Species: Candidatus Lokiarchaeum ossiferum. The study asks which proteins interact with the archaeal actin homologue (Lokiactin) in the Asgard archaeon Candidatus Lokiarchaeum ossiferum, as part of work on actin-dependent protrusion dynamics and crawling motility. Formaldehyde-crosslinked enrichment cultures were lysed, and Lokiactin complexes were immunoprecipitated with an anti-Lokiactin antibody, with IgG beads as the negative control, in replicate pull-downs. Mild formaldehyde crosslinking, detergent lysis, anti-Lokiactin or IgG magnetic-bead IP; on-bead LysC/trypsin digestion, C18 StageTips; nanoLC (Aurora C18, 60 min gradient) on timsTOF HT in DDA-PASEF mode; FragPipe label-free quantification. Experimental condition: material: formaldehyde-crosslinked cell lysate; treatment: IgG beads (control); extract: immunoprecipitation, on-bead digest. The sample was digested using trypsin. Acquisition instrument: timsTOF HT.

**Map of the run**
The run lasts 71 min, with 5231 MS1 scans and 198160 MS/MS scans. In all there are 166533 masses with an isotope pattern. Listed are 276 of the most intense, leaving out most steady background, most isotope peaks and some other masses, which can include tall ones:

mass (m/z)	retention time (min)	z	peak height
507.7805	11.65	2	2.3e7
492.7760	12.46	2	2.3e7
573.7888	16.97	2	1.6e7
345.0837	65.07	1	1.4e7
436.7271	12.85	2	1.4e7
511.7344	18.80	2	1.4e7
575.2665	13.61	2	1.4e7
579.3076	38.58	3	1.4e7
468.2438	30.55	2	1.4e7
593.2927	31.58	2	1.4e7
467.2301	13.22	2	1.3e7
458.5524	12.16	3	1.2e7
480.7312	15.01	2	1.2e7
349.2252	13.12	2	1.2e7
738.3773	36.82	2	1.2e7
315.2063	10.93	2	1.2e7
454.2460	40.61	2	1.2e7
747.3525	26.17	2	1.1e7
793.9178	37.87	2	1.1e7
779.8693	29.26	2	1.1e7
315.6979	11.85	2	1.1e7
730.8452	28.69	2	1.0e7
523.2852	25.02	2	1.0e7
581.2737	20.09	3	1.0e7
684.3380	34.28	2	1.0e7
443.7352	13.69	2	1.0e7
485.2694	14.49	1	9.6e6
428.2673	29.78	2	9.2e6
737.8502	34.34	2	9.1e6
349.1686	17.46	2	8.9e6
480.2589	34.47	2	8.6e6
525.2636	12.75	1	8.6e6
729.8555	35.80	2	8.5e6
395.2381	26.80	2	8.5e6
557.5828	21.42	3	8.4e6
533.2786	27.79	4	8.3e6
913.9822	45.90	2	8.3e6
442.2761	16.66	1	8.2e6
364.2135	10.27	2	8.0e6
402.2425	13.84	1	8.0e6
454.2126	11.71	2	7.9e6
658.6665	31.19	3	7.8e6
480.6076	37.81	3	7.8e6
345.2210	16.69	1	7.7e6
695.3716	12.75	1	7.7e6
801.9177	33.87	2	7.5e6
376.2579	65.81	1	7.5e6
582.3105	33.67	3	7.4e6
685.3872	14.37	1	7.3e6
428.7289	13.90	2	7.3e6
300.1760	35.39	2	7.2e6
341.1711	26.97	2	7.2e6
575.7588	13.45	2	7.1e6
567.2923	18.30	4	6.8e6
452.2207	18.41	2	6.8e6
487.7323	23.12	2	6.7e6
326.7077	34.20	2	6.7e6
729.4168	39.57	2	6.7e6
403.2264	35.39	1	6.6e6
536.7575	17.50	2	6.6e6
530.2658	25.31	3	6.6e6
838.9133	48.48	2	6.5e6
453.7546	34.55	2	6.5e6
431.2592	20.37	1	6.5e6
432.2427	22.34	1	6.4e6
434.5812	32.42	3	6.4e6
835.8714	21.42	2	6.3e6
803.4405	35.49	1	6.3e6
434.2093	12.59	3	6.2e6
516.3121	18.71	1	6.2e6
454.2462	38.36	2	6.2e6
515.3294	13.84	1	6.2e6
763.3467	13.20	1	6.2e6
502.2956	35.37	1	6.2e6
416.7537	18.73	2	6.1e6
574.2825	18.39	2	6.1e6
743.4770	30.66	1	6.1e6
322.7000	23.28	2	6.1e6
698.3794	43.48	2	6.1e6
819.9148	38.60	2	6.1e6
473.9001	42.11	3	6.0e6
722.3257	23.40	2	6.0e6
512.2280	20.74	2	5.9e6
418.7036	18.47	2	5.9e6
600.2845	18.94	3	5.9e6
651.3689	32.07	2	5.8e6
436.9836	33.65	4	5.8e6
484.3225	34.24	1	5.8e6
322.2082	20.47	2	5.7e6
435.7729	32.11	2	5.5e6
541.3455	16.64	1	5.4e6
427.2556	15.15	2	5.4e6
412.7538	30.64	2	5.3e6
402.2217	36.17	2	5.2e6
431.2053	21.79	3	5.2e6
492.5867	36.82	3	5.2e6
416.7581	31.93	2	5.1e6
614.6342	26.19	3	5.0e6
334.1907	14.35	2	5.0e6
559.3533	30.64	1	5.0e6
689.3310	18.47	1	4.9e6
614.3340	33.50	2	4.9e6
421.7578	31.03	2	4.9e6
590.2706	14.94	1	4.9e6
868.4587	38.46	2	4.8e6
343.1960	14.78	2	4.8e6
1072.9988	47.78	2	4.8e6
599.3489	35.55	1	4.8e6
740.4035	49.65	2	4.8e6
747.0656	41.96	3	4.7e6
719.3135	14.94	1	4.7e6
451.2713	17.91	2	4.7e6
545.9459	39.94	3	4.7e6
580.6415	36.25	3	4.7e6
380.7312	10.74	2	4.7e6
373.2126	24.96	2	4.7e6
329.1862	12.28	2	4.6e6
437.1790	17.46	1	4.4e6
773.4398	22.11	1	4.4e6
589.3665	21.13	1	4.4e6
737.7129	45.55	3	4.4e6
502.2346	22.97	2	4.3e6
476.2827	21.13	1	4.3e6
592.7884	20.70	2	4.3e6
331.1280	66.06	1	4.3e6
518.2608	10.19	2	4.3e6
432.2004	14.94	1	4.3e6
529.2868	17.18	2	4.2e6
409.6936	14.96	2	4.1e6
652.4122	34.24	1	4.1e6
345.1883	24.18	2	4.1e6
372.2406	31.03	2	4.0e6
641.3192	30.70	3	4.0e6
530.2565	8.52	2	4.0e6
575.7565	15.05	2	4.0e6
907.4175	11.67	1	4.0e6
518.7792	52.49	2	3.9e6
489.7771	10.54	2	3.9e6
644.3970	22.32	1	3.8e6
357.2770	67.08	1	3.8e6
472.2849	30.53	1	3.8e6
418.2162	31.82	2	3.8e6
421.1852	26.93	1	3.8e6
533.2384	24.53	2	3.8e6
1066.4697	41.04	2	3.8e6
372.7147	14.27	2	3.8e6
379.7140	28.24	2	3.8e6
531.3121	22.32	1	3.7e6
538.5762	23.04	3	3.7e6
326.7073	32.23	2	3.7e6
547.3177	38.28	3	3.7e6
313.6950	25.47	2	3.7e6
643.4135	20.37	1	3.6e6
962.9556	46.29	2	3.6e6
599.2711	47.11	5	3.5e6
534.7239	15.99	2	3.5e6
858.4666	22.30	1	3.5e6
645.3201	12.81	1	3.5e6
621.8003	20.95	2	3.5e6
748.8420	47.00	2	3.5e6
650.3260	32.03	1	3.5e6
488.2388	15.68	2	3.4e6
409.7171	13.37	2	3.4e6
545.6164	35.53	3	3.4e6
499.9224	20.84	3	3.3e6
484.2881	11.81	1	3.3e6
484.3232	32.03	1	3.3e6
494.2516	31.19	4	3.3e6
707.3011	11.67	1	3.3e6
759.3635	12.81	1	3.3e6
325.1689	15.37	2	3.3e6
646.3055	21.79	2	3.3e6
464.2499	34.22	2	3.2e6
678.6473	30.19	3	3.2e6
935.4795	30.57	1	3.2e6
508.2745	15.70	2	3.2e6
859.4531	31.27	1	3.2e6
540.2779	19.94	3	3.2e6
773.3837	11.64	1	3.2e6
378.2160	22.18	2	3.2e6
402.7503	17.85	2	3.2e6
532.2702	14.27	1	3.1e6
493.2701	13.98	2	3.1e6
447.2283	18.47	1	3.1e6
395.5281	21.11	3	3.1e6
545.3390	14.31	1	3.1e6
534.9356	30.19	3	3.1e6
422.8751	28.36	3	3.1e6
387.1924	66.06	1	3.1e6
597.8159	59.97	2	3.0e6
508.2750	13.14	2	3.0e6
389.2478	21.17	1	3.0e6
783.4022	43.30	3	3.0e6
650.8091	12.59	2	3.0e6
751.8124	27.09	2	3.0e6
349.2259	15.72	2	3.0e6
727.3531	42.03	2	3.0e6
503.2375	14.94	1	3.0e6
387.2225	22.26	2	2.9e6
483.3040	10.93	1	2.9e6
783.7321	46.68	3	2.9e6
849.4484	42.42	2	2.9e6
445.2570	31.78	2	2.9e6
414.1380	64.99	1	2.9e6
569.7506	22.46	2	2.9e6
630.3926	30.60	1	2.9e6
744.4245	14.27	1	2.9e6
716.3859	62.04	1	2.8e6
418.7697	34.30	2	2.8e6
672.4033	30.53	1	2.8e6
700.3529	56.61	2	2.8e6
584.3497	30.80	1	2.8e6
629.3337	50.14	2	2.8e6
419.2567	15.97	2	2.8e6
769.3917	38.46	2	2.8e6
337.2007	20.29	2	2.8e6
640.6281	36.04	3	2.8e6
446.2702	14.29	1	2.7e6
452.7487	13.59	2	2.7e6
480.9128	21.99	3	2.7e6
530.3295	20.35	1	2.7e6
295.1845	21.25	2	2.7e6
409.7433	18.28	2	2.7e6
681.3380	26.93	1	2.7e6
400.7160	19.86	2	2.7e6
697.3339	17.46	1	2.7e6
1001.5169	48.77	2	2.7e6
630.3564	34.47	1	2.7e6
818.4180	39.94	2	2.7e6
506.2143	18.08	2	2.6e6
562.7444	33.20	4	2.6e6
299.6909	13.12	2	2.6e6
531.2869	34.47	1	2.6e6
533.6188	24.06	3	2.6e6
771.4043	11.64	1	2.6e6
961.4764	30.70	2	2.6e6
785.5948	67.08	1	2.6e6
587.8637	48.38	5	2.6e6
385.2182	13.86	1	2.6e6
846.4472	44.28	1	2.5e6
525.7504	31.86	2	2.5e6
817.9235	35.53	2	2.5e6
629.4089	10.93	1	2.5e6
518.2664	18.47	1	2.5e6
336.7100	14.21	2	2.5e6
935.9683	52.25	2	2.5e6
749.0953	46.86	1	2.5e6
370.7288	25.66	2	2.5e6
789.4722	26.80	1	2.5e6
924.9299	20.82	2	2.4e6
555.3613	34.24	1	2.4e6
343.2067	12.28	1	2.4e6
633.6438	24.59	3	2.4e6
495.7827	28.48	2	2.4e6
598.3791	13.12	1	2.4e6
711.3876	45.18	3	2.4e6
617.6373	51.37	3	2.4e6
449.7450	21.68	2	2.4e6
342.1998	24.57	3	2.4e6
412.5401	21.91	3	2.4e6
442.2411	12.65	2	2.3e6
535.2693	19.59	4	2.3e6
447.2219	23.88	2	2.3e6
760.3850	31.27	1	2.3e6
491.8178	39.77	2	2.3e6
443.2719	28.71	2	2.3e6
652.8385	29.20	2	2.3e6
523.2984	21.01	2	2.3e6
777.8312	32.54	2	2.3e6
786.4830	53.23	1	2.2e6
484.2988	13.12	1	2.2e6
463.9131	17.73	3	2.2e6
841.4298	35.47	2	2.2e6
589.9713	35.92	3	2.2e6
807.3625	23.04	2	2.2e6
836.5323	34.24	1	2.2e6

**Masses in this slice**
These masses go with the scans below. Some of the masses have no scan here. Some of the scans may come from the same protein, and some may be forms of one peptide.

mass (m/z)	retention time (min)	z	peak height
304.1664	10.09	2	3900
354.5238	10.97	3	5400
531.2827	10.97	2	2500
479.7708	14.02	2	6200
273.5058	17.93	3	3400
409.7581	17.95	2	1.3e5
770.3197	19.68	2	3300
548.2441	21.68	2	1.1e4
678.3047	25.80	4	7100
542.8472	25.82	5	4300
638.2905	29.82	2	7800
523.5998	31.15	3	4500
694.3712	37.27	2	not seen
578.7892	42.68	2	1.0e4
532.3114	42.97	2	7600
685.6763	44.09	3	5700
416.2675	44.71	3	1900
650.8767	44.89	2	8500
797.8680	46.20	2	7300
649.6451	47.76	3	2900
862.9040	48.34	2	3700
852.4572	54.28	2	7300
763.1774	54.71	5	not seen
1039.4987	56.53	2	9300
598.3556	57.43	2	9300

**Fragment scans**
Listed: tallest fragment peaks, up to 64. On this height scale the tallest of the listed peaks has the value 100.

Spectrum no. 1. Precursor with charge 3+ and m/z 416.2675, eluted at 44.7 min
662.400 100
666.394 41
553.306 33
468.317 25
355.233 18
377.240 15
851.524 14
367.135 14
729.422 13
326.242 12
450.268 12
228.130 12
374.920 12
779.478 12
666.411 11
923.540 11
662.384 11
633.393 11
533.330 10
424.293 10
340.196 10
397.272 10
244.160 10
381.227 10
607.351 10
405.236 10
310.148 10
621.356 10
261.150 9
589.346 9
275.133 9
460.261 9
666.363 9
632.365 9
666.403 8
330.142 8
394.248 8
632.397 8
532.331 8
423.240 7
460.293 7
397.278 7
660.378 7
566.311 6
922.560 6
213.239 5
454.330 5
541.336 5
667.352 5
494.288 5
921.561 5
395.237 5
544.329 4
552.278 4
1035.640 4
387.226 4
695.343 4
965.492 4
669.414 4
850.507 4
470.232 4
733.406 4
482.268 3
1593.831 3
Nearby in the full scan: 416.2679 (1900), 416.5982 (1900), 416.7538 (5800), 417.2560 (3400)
Peak assignments: {"int ATH": 310.15, "b3": 326.24, "y3": 381.23, "b4": 397.28, "b5": 468.32, "y4": 482.27, "y5": 553.31, "y6": 666.39, "y7": 779.48, "y8": 850.51, "y9": 921.56}
Top candidate: VILAAIIATHPK, secure

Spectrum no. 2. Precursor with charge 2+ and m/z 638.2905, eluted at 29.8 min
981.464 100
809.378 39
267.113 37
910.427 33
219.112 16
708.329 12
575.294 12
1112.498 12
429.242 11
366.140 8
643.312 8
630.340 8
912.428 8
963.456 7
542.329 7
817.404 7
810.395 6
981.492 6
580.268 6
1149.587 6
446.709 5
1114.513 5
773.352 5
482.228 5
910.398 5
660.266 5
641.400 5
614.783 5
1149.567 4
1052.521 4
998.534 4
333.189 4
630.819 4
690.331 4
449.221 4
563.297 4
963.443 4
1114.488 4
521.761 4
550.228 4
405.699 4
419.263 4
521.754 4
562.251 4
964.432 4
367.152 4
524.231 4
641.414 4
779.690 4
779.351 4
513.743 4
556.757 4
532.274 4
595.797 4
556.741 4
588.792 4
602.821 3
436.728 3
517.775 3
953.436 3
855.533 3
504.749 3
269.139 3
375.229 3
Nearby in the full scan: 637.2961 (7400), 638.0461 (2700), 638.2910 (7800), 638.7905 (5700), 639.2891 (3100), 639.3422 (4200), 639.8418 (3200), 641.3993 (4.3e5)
Peak assignments: {"a2": 267.11, "y7-H2O++": 446.71, "y8-H2O++": 482.23, "b5-H2O": 550.23, "y9++": 556.76, "y4": 580.27, "y5": 708.33, "y6": 809.38, "y7": 910.43, "y8-H2O": 963.46, "y8-NH3": 964.43, "y8": 981.46, "y9": 1112.50}
Top candidate: YMATTQFEER, secure

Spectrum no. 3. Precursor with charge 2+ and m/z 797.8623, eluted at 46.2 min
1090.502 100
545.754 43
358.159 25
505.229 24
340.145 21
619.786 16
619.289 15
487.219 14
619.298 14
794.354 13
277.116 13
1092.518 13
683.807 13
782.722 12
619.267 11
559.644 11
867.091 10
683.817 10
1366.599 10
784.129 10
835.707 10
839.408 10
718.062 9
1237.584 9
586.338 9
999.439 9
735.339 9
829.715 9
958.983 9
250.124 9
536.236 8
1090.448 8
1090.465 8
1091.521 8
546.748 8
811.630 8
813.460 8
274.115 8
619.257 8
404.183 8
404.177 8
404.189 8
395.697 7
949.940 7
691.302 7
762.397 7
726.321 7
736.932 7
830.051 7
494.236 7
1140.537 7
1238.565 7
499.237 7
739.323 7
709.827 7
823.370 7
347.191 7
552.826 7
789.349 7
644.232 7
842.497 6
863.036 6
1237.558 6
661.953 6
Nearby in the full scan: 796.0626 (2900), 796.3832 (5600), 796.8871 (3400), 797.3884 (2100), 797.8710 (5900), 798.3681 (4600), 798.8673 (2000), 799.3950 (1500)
Peak assignments: {"int EF": 277.12, "b3-H2O": 340.15, "b3": 358.16, "b4-H2O": 487.22, "y4": 494.24, "b4": 505.23, "y9++": 545.75, "y10++": 619.29, "y10++ 13C": 619.79, "y11++": 683.81, "int PAQNWE": 726.32, "parent-NH3++": 789.35, "y6": 794.35, "y9": 1090.50, "y10": 1237.56, "y10 13C": 1238.57, "y11": 1366.60}
Top candidate: EVEFPAQNWESMK, probable

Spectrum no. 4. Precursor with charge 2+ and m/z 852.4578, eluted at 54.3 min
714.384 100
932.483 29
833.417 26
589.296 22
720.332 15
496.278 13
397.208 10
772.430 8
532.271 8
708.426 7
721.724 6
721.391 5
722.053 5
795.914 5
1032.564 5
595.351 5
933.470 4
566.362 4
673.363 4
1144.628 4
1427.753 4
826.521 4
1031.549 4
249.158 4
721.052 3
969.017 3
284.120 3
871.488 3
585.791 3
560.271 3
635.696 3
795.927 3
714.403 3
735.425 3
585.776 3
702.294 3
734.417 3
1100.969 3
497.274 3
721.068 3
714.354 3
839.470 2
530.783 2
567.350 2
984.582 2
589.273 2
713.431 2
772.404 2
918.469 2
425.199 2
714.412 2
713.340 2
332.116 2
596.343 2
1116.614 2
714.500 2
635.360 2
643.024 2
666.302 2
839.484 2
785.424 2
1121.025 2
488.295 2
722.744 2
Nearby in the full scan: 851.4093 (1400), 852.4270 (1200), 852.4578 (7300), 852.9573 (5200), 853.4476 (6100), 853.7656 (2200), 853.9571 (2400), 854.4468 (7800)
Peak assignments: {"a2": 249.16, "int PGEL": 397.21, "int PGELV": 496.28, "y6": 532.27, "b5": 560.27, "y7": 589.30, "b6": 673.36, "y15++": 714.38, "y8": 720.33, "b7": 772.43, "y16++": 795.91, "y9": 833.42, "b8": 871.49, "y10": 932.48, "b9": 984.58, "y11": 1031.55, "y12": 1144.63, "y15": 1427.75}
Top candidate: IYPGELVVIMGPSGSGK, secure

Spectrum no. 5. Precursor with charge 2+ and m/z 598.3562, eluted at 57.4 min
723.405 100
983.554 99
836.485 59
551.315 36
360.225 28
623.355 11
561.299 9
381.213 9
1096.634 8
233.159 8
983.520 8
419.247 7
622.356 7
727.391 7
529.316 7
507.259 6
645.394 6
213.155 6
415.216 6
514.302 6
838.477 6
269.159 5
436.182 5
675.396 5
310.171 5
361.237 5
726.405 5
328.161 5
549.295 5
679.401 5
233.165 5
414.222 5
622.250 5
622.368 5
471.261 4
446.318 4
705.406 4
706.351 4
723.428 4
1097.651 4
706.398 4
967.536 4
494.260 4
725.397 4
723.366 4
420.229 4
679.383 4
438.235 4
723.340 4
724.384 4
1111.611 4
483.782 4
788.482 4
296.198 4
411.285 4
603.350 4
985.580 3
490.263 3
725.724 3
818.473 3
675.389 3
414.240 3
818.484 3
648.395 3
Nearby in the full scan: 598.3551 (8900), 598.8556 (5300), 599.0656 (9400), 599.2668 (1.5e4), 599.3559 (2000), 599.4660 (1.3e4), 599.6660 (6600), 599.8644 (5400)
Peak assignments: {"y2": 310.17, "b3": 360.23, "y3": 381.21, "y4": 438.24, "y5": 551.32, "y6": 622.36, "b6": 645.39, "y7": 723.41, "y8-H2O": 818.47, "y8": 836.49, "y9": 983.55, "y10": 1096.63}
Top candidate: VLFLTALGAYK, secure

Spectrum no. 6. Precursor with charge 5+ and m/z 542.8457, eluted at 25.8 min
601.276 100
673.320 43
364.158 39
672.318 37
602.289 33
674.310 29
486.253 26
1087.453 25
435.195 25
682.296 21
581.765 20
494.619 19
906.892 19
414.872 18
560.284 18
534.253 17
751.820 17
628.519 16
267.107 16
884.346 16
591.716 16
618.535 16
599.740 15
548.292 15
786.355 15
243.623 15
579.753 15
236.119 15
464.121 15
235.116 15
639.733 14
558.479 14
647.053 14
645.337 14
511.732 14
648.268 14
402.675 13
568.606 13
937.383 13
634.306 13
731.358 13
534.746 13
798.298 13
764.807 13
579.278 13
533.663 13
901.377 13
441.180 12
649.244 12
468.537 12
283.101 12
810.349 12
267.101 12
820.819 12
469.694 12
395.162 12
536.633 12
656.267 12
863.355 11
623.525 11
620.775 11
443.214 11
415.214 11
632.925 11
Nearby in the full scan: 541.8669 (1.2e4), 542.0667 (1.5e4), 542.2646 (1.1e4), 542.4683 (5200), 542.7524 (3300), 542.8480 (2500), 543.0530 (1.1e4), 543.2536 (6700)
Peak assignments: {"y4-NH3++": 235.12, "y3": 415.21, "y4": 486.25, "b5": 548.29, "int PHEPV": 560.28, "y5": 601.28, "b6": 645.34, "y17+++": 656.27, "y6": 672.32, "y7": 786.36, "y21+++": 810.35, "y8-NH3": 884.35, "y8": 901.38, "y10": 1087.45}
Top candidate: LAPHEPVSSYQHNYGEDNADAHMK, probable

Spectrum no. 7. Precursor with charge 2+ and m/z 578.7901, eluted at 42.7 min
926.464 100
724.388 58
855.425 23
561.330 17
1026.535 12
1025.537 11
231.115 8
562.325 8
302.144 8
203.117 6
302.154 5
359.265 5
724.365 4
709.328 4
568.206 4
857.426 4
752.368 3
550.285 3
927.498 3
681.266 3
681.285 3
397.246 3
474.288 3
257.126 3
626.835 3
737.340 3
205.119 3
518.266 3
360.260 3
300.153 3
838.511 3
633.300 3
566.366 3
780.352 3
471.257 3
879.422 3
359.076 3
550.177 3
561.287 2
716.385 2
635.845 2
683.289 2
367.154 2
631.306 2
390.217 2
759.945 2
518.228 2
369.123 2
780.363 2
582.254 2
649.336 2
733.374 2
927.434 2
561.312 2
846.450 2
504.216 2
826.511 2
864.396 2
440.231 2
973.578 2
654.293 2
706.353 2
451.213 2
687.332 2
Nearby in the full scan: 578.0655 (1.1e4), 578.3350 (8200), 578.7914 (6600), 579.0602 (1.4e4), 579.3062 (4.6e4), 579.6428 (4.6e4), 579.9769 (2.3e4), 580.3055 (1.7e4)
Peak assignments: {"a2": 203.12, "b2": 231.12, "b3": 302.15, "y3": 359.27, "y4": 474.29, "y5": 561.33, "b6": 683.29, "y6": 724.39, "y7": 855.43, "y8": 926.46, "y9": 1025.54, "y9 13C": 1026.54}
Top candidate: MVAMYSDLVK, secure

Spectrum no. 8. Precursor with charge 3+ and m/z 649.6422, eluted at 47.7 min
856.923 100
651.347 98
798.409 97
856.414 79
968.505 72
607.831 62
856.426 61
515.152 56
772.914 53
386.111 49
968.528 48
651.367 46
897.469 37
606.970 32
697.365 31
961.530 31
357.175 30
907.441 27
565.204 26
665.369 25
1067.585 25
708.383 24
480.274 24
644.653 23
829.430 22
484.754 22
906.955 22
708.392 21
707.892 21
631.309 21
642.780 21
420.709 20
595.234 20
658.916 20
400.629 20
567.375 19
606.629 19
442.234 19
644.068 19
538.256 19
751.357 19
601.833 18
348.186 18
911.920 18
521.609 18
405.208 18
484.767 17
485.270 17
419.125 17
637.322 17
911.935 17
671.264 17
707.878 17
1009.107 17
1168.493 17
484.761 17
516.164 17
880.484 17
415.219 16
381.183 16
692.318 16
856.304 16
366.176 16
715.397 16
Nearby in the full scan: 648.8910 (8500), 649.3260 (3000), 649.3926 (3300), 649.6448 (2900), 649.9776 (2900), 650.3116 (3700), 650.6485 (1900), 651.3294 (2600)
Peak assignments: {"int NEL": 357.18, "int HDL": 366.18, "b3-H2O": 386.11, "y9++": 484.76, "b4-H2O": 515.15, "y16+++": 606.63, "y11++": 607.83, "y12++": 651.35, "y6": 697.37, "y13++": 707.89, "y13++ 13C": 708.39, "y7": 798.41, "y15++": 829.43, "y8": 897.47, "y9": 968.51, "y10": 1067.59}
Top candidate: EC[+57.0215]NELSFVAVTAHDLNK, secure

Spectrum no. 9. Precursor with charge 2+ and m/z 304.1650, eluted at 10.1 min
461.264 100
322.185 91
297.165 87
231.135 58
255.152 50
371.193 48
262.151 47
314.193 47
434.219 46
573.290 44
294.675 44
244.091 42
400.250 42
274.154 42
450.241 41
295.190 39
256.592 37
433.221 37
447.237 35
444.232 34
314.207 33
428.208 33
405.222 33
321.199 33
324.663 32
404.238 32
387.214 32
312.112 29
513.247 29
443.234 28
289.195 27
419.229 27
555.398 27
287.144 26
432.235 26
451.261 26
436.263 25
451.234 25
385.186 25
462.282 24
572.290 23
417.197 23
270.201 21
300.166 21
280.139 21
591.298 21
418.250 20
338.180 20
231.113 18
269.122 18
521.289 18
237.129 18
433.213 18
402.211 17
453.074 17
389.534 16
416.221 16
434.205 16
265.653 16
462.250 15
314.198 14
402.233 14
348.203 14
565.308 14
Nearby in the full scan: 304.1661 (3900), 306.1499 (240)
Peak assignments: no assignments
Top candidate: no confident match

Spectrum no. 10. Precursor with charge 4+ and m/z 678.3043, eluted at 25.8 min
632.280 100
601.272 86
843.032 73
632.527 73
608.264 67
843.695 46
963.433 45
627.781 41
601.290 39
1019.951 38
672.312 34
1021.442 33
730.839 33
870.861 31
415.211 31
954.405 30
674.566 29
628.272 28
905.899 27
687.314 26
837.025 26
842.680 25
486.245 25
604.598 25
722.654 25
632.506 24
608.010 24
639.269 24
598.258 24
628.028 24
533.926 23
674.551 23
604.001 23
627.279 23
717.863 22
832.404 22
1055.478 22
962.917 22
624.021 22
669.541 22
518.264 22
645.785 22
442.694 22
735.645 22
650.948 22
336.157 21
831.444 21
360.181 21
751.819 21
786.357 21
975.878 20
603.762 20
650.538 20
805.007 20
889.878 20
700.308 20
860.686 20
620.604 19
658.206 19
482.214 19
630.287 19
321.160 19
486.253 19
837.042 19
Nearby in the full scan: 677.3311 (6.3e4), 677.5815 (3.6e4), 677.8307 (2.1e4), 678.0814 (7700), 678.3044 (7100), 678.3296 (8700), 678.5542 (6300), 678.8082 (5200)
The same neutral mass as scan 6, at another charge and at about the same time. Shared peaks include scan 6's y3, y4, y5, y6 and y7.
Peak assignments: {"y3": 415.21, "y4": 486.25, "y15+++": 598.26, "y5": 601.27, "y21++++": 608.01, "y21++++ 13C": 608.26, "y6": 672.31, "b13++": 730.84, "y7": 786.36, "b8": 831.44, "y22+++": 842.68, "b17-NH3++": 954.41, "b17++": 962.92, "b18++": 1019.95, "b19++": 1055.48}
Top candidate: LAPHEPVSSYQHNYGEDNADAHMK, probable

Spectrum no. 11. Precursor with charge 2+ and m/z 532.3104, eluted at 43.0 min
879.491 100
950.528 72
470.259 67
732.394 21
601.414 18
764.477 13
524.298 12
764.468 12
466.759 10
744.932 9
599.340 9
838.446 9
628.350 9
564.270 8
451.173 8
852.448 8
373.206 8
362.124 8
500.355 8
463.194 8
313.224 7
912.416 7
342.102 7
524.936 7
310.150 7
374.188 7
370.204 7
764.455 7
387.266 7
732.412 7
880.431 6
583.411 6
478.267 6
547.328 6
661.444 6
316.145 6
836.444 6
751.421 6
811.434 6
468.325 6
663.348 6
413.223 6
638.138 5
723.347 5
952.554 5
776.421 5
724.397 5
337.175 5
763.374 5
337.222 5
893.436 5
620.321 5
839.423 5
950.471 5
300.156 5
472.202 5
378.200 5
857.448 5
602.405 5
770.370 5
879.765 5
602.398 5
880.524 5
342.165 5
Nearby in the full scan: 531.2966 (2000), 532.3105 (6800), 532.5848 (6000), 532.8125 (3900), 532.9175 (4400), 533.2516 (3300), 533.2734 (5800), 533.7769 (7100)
Peak assignments: {"b3": 300.16, "int YTL": 378.20, "y3": 387.27, "y8-H2O++": 466.76, "y4": 500.36, "b5": 564.27, "y5": 601.41, "y6": 764.47, "b7": 776.42, "y7": 879.49, "y8": 950.53}
Top candidate: IADYTLVIR, secure

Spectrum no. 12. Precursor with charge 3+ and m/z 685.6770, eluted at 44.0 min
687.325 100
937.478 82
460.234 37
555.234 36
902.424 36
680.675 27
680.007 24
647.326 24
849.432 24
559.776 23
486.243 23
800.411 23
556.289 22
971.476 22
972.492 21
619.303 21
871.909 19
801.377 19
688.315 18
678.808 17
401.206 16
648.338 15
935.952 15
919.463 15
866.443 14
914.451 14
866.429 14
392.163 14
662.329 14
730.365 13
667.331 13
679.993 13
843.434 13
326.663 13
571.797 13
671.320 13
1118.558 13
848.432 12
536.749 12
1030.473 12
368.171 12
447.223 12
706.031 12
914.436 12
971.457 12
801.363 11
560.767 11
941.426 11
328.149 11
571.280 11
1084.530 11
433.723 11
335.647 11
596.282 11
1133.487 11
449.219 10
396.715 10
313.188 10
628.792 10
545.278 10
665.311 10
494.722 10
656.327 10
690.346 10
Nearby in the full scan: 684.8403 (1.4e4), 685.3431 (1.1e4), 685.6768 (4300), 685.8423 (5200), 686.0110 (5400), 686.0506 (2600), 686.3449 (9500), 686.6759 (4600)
Peak assignments: {"b3": 313.19, "y6-NH3++": 335.65, "int DLTA": 401.21, "b8++": 433.72, "y8-NH3++": 449.22, "b9-H2O++": 460.23, "y9++": 486.24, "y5": 556.29, "y10++": 559.78, "b11++": 571.28, "b12-H2O++": 619.30, "parent-NH3+++": 679.99, "y6": 687.33, "y7": 800.41, "b8-H2O": 848.43, "b8": 866.44, "y16++": 871.91, "y8": 914.45, "b9-H2O": 919.46, "y17++": 935.95, "b9": 937.48, "y9": 971.48, "b10": 1084.53, "y10": 1118.56}
Top candidate: ALQSHDLTAFGNLMNASHK, secure

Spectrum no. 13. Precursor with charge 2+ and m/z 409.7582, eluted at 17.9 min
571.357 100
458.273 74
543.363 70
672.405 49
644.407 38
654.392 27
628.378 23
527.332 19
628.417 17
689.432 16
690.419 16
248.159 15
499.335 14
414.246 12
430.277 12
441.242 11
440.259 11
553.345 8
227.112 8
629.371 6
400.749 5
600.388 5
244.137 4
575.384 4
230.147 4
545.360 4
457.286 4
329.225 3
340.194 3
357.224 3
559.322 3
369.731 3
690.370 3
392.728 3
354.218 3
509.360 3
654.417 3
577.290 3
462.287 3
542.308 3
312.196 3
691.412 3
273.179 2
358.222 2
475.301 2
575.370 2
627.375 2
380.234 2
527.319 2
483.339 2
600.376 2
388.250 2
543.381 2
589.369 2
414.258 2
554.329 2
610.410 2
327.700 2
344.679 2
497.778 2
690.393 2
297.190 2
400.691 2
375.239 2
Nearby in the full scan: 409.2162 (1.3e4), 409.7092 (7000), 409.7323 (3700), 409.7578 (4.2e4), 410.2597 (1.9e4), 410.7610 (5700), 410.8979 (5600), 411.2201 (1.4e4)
Peak assignments: {"b2-NH3": 227.11, "y2-H2O": 230.15, "b2": 244.14, "y2": 248.16, "b6-H2O++": 327.70, "a3": 329.23, "b3-NH3": 340.19, "b3": 357.22, "parent-H2O++": 400.75, "a4": 430.28, "b4-H2O": 440.26, "b4-NH3": 441.24, "b4": 458.27, "y4": 462.29, "a5": 543.36, "b5-H2O": 553.35, "b5-NH3": 554.33, "b5": 571.36, "y5": 575.37, "a6": 644.41, "b6-H2O": 654.39, "b6": 672.41}
Top candidate: SRLTITK, probable

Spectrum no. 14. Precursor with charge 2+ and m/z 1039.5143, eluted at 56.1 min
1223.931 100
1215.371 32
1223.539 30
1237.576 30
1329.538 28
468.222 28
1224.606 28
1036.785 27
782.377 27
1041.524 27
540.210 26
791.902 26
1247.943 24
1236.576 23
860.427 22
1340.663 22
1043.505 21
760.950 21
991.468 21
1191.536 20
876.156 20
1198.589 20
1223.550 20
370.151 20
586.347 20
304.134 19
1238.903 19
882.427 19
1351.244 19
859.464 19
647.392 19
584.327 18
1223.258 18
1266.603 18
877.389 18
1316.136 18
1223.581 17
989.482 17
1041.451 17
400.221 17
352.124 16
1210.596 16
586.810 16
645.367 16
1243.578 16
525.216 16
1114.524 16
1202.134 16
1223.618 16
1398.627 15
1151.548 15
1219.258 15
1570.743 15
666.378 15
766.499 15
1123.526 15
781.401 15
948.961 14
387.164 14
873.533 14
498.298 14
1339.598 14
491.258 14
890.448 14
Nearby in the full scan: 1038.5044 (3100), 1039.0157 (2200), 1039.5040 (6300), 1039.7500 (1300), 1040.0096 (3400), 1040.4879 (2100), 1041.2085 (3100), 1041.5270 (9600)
Peak assignments: {"b4": 400.22, "b7-NH3": 666.38, "y8": 859.46, "y11": 1191.54}
Top candidate: NITAIAVGFC[+57.0215]DGLNLGNNSK, uncertain

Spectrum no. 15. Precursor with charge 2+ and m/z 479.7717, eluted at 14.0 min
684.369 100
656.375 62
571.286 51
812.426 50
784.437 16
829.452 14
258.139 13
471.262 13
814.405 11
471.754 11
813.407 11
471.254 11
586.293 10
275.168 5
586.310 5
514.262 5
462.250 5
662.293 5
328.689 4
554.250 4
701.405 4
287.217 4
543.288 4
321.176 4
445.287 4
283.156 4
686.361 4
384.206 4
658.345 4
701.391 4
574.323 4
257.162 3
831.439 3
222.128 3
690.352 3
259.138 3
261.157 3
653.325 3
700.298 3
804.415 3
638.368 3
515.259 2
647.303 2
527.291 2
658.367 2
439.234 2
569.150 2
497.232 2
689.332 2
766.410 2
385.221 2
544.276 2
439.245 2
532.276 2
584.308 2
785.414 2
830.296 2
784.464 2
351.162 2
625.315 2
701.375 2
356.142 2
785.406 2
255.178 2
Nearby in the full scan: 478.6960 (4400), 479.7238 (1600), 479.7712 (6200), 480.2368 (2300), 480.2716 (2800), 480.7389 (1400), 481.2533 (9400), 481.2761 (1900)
Peak assignments: {"y2-H2O": 257.16, "y2": 275.17, "b3": 385.22, "parent-NH3++": 471.25, "parent-NH3++ 13C": 471.75, "b4-NH3": 497.23, "b4": 514.26, "a5": 543.29, "b5-NH3": 554.25, "b5": 571.29, "y5": 574.32, "a6": 656.38, "b6": 684.37, "a7": 784.44, "b7": 812.43}
Top candidate: LRDEGIQK, probable

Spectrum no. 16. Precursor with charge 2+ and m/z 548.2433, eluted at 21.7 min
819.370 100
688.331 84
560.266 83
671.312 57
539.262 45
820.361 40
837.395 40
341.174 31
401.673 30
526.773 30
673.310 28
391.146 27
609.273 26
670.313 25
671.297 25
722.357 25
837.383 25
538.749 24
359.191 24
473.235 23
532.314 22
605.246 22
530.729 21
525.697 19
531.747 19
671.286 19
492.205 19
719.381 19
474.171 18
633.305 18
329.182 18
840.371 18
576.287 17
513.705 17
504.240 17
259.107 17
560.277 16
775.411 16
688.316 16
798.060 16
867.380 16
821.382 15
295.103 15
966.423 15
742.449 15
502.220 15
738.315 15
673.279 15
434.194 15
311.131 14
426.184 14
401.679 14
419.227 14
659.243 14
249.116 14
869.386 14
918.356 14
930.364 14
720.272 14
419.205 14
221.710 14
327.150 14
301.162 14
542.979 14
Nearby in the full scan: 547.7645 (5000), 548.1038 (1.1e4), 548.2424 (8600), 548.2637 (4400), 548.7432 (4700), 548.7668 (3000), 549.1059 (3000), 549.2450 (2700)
Peak assignments: {"b2-H2O": 259.11, "y3": 359.19, "y7-NH3++": 401.67, "y4": 473.24, "y5": 560.27, "b5-H2O": 605.25, "y6-H2O": 670.31, "y6-NH3": 671.30, "y6": 688.33, "b6-NH3": 720.27, "y7": 819.37, "y8": 966.42}
Top candidate: EFMQSNPDK, secure

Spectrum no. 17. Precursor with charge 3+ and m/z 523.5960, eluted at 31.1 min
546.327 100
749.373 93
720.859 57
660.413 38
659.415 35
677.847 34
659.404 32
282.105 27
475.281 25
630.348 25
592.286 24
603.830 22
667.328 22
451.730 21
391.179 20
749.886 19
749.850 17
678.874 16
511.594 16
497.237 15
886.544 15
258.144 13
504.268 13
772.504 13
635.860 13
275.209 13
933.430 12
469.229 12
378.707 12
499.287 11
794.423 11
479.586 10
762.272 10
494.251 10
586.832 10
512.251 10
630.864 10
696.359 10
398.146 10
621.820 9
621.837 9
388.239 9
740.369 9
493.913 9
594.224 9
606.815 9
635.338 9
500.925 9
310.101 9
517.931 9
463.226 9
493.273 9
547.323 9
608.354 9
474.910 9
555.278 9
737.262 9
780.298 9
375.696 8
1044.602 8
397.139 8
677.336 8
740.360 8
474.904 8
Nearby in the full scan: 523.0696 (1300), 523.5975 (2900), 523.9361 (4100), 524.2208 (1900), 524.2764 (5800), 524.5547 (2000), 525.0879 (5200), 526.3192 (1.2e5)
Peak assignments: {"int SGL": 258.14, "y3": 391.18, "b9++": 451.73, "y4": 504.27, "y9++": 592.29, "y5": 667.33, "y11++": 677.34, "y12++": 720.86, "y13-H2O++": 740.37, "y13++": 749.37, "y7": 933.43}
Top candidate: AGSGLHIHEYLEDK, secure

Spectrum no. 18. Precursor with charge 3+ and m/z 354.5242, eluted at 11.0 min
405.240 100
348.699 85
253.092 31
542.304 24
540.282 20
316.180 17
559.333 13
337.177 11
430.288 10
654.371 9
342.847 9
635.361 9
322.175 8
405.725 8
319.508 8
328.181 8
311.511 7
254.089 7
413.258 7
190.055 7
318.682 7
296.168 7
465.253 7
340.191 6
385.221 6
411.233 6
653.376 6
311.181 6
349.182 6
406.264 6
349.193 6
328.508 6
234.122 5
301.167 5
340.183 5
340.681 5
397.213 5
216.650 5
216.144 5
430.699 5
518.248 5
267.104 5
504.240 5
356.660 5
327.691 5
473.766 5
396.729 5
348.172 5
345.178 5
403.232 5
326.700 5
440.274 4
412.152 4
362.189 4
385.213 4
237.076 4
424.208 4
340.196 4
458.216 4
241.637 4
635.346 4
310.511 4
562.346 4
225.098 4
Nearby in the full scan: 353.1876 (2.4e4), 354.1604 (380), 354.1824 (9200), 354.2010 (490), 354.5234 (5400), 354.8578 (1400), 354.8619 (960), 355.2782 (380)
Peak assignments: {"a2": 225.10, "b2": 253.09, "y7+++": 316.18, "y5-NH3++": 340.18, "b3-H2O": 348.17, "y5++": 348.70, "int EVR": 385.22, "y6-NH3++": 396.73, "y6++": 405.24, "y3-NH3": 413.26, "y3": 430.29, "y7-NH3++": 465.25, "y7++": 473.77, "y4-NH3": 542.30, "y4": 559.33}
Top candidate: DHLHEVRR, secure

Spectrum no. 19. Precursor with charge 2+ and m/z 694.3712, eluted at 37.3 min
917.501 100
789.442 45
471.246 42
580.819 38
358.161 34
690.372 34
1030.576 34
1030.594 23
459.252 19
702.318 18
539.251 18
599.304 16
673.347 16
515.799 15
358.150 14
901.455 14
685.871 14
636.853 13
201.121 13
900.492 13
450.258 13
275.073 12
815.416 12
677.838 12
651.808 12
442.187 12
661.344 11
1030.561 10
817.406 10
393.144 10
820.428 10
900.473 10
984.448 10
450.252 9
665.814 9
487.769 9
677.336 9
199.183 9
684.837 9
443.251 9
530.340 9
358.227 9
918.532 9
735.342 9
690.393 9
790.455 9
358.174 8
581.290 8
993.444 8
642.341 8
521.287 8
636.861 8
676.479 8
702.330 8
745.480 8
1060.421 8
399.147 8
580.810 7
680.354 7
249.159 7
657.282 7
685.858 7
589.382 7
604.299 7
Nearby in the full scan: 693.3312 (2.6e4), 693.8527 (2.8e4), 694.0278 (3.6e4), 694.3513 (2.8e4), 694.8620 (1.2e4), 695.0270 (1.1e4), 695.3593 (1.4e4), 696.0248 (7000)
Peak assignments: {"a2": 201.12, "b3": 358.16, "a4": 443.25, "y7++": 459.25, "b4": 471.25, "y8++": 515.80, "y4": 530.34, "b5-H2O": 581.29, "b5": 599.30, "y10++": 636.86, "y5-NH3": 673.35, "b6-H2O": 680.35, "parent-NH3++": 685.86, "y5": 690.37, "y6": 789.44, "y7-NH3": 900.47, "y7": 917.50, "y8": 1030.58}
Top candidate: DLEIQVC[+57.0215]NLRK, secure

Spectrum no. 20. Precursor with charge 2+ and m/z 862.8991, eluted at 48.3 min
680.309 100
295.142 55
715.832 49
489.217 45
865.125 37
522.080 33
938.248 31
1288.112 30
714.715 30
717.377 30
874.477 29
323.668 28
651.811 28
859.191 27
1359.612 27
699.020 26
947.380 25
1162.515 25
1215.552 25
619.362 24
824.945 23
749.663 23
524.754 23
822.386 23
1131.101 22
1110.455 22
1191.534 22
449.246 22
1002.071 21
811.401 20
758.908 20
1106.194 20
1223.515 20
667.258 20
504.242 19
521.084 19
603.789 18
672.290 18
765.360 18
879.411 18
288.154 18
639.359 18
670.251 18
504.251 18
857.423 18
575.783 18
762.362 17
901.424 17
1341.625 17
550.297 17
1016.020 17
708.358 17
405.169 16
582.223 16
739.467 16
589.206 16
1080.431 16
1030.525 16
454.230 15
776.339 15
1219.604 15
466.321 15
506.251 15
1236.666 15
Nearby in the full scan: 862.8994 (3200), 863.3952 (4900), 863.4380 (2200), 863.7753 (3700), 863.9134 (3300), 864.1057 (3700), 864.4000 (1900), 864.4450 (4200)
Peak assignments: {"b2": 295.14, "y12++": 680.31, "y13++": 715.83, "y8": 947.38, "y10": 1191.53, "b11-H2O": 1215.55, "y12-H2O": 1341.63, "y12": 1359.61}
Top candidate: FFAPALMDNPEETDK, probable

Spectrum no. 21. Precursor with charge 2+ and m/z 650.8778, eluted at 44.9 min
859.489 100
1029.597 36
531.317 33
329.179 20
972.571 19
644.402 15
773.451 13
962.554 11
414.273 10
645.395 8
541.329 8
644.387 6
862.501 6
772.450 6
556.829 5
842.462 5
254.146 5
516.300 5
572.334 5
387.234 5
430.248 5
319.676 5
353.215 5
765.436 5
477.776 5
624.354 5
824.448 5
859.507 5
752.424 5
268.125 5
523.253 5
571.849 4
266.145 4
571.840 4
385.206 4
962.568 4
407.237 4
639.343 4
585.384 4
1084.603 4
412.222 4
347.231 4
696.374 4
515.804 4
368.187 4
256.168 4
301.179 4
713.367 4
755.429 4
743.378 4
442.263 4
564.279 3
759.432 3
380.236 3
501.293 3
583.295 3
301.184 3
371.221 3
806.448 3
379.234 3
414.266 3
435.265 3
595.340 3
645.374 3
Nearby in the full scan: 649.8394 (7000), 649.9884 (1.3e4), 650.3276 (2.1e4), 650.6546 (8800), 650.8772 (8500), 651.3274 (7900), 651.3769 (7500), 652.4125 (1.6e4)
Peak assignments: {"b3-H2O": 254.15, "b4": 329.18, "y3": 347.23, "int LPSS": 385.21, "a5": 414.27, "y8++": 430.25, "b5": 442.26, "y9-H2O++": 477.78, "y5": 531.32, "y11++": 571.84, "b7-H2O": 639.34, "y6": 644.40, "b8-H2O": 752.42, "y7-NH3": 755.43, "y7": 772.45, "y8-NH3": 842.46, "y8": 859.49, "y9": 972.57, "y10": 1029.60}
Top candidate: ASLGISQLPSSLK, secure

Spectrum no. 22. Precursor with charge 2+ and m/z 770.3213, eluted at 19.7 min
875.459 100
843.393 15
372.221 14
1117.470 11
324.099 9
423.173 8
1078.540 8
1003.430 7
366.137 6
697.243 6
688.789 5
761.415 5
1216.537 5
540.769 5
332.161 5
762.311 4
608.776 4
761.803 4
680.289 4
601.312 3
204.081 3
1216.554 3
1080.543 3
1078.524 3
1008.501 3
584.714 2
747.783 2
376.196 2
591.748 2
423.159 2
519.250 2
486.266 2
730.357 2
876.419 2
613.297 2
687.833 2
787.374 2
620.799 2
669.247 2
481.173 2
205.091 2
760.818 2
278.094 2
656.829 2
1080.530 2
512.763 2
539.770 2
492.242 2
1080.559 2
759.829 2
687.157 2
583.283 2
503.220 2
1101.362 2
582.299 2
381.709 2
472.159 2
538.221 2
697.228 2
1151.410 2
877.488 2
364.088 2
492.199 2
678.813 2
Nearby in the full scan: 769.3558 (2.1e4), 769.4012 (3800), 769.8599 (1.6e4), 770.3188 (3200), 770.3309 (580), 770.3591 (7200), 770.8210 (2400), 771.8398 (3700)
Peak assignments: {"b2": 324.10, "y4": 372.22, "b3": 423.17, "y5": 486.27, "y6-NH3": 583.28, "y12++": 608.78, "a5": 669.25, "y13++": 688.79, "b5": 697.24, "parent-NH3++": 761.80, "parent-NH3++ 13C": 762.31, "y9": 843.39, "y10": 1003.43, "y11": 1117.47, "y12": 1216.54}
Top candidate: YC[+57.0215]VNC[+57.0215]GGENNPGAK, secure

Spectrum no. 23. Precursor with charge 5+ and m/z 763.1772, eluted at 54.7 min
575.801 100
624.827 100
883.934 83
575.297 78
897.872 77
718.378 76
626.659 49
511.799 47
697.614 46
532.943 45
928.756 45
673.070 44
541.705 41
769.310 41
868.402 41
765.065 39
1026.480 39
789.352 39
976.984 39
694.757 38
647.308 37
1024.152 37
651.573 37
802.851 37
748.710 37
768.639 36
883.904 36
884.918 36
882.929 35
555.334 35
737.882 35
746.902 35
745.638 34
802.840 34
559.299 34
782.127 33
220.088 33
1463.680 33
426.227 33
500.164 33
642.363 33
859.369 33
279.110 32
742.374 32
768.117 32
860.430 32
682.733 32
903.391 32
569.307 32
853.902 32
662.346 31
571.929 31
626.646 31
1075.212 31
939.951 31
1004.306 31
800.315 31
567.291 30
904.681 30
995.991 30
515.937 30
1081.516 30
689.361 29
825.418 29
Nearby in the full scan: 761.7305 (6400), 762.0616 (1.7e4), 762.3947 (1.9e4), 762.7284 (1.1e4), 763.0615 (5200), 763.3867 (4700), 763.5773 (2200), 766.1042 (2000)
Peak assignments: no assignments
Top candidate: none found

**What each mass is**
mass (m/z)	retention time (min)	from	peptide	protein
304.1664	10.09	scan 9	unknown	-
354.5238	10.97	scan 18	DHLHEVRR	Glutamine synthetase (A0ABY6HRL2)
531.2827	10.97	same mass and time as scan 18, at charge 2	DHLHEVRR	Glutamine synthetase (A0ABY6HRL2)
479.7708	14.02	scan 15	LRDEGIQK	Vitamin B12 import ATP-binding protein BtuD (A0ABY6HP87)
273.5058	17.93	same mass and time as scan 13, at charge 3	SRLTITK	-
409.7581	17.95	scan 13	SRLTITK	-
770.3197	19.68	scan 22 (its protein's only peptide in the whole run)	YC[+57.0215]VNC[+57.0215]GGENNPGAK	TM2 domain-containing protein (A0ABY6HUP5) (rests on one peptide)
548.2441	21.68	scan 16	EFMQSNPDK	Vitamin B12 import ATP-binding protein BtuD (A0ABY6HP87)
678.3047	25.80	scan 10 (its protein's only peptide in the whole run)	LAPHEPVSSYQHNYGEDNADAHMK	YjbQ family protein (A0ABY6HYV9) (rests on one peptide)
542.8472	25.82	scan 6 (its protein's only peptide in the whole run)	LAPHEPVSSYQHNYGEDNADAHMK	YjbQ family protein (A0ABY6HYV9) (rests on one peptide)
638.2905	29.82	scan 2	YMATTQFEER	Aminopeptidase (A0ABY6HTP2)
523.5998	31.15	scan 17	AGSGLHIHEYLEDK	Glutamine synthetase (A0ABY6HRL2)
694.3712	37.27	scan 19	DLEIQVC[+57.0215]NLRK	Aminopeptidase (A0ABY6HTP2)
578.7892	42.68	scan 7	MVAMYSDLVK	galK
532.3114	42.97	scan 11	IADYTLVIR	Vitamin B12 import ATP-binding protein BtuD (A0ABY6HP87)
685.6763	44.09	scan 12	ALQSHDLTAFGNLMNASHK	galK
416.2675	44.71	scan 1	VILAAIIATHPK	ABC transporter ATP-binding protein (A0ABY6HR97)
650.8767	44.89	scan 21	ASLGISQLPSSLK	Glutamine synthetase (A0ABY6HRL2)
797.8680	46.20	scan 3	EVEFPAQNWESMK	Glutamine synthetase (A0ABY6HRL2)
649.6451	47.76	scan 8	EC[+57.0215]NELSFVAVTAHDLNK	Vitamin B12 import ATP-binding protein BtuD (A0ABY6HP87)
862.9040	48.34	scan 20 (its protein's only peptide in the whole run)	FFAPALMDNPEETDK	Uncharacterized protein (A0ABY6HPV7) (rests on one peptide)
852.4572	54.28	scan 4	IYPGELVVIMGPSGSGK	Vitamin B12 import ATP-binding protein BtuD (A0ABY6HP87)
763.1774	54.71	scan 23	unknown	-
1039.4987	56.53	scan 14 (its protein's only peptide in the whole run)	NITAIAVGFC[+57.0215]DGLNLGNNSK (uncertain)	gpsA, if the peptide is right (rests on one peptide)
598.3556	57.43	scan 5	VLFLTALGAYK	Aminopeptidase (A0ABY6HTP2)

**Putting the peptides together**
- Scans 2, 5 and 19: 3 peptides of Aminopeptidase (NEF87_003171, A0ABY6HTP2). These scans cover residues 42-52, 115-124 and 706-716 of its 827 residues.
- Scans 3, 17, 18 and 21: 4 peptides of Glutamine synthetase (NEF87_001499, A0ABY6HRL2). These scans cover residues 30-42, 147-154, 226-239 and 364-376 of its 431 residues.
- Scans 4, 8, 11, 15 and 16: 5 peptides of Vitamin B12 import ATP-binding protein BtuD (NEF87_001423, A0ABY6HP87). These scans cover residues 51-67, 95-102, 210-218, 232-240 and 333-349 of its 359 residues.
- Scans 7 and 12: 2 peptides of Galactokinase (galK, A0ABY6HQW0). These scans cover residues 76-85 and 284-302 of its 386 residues.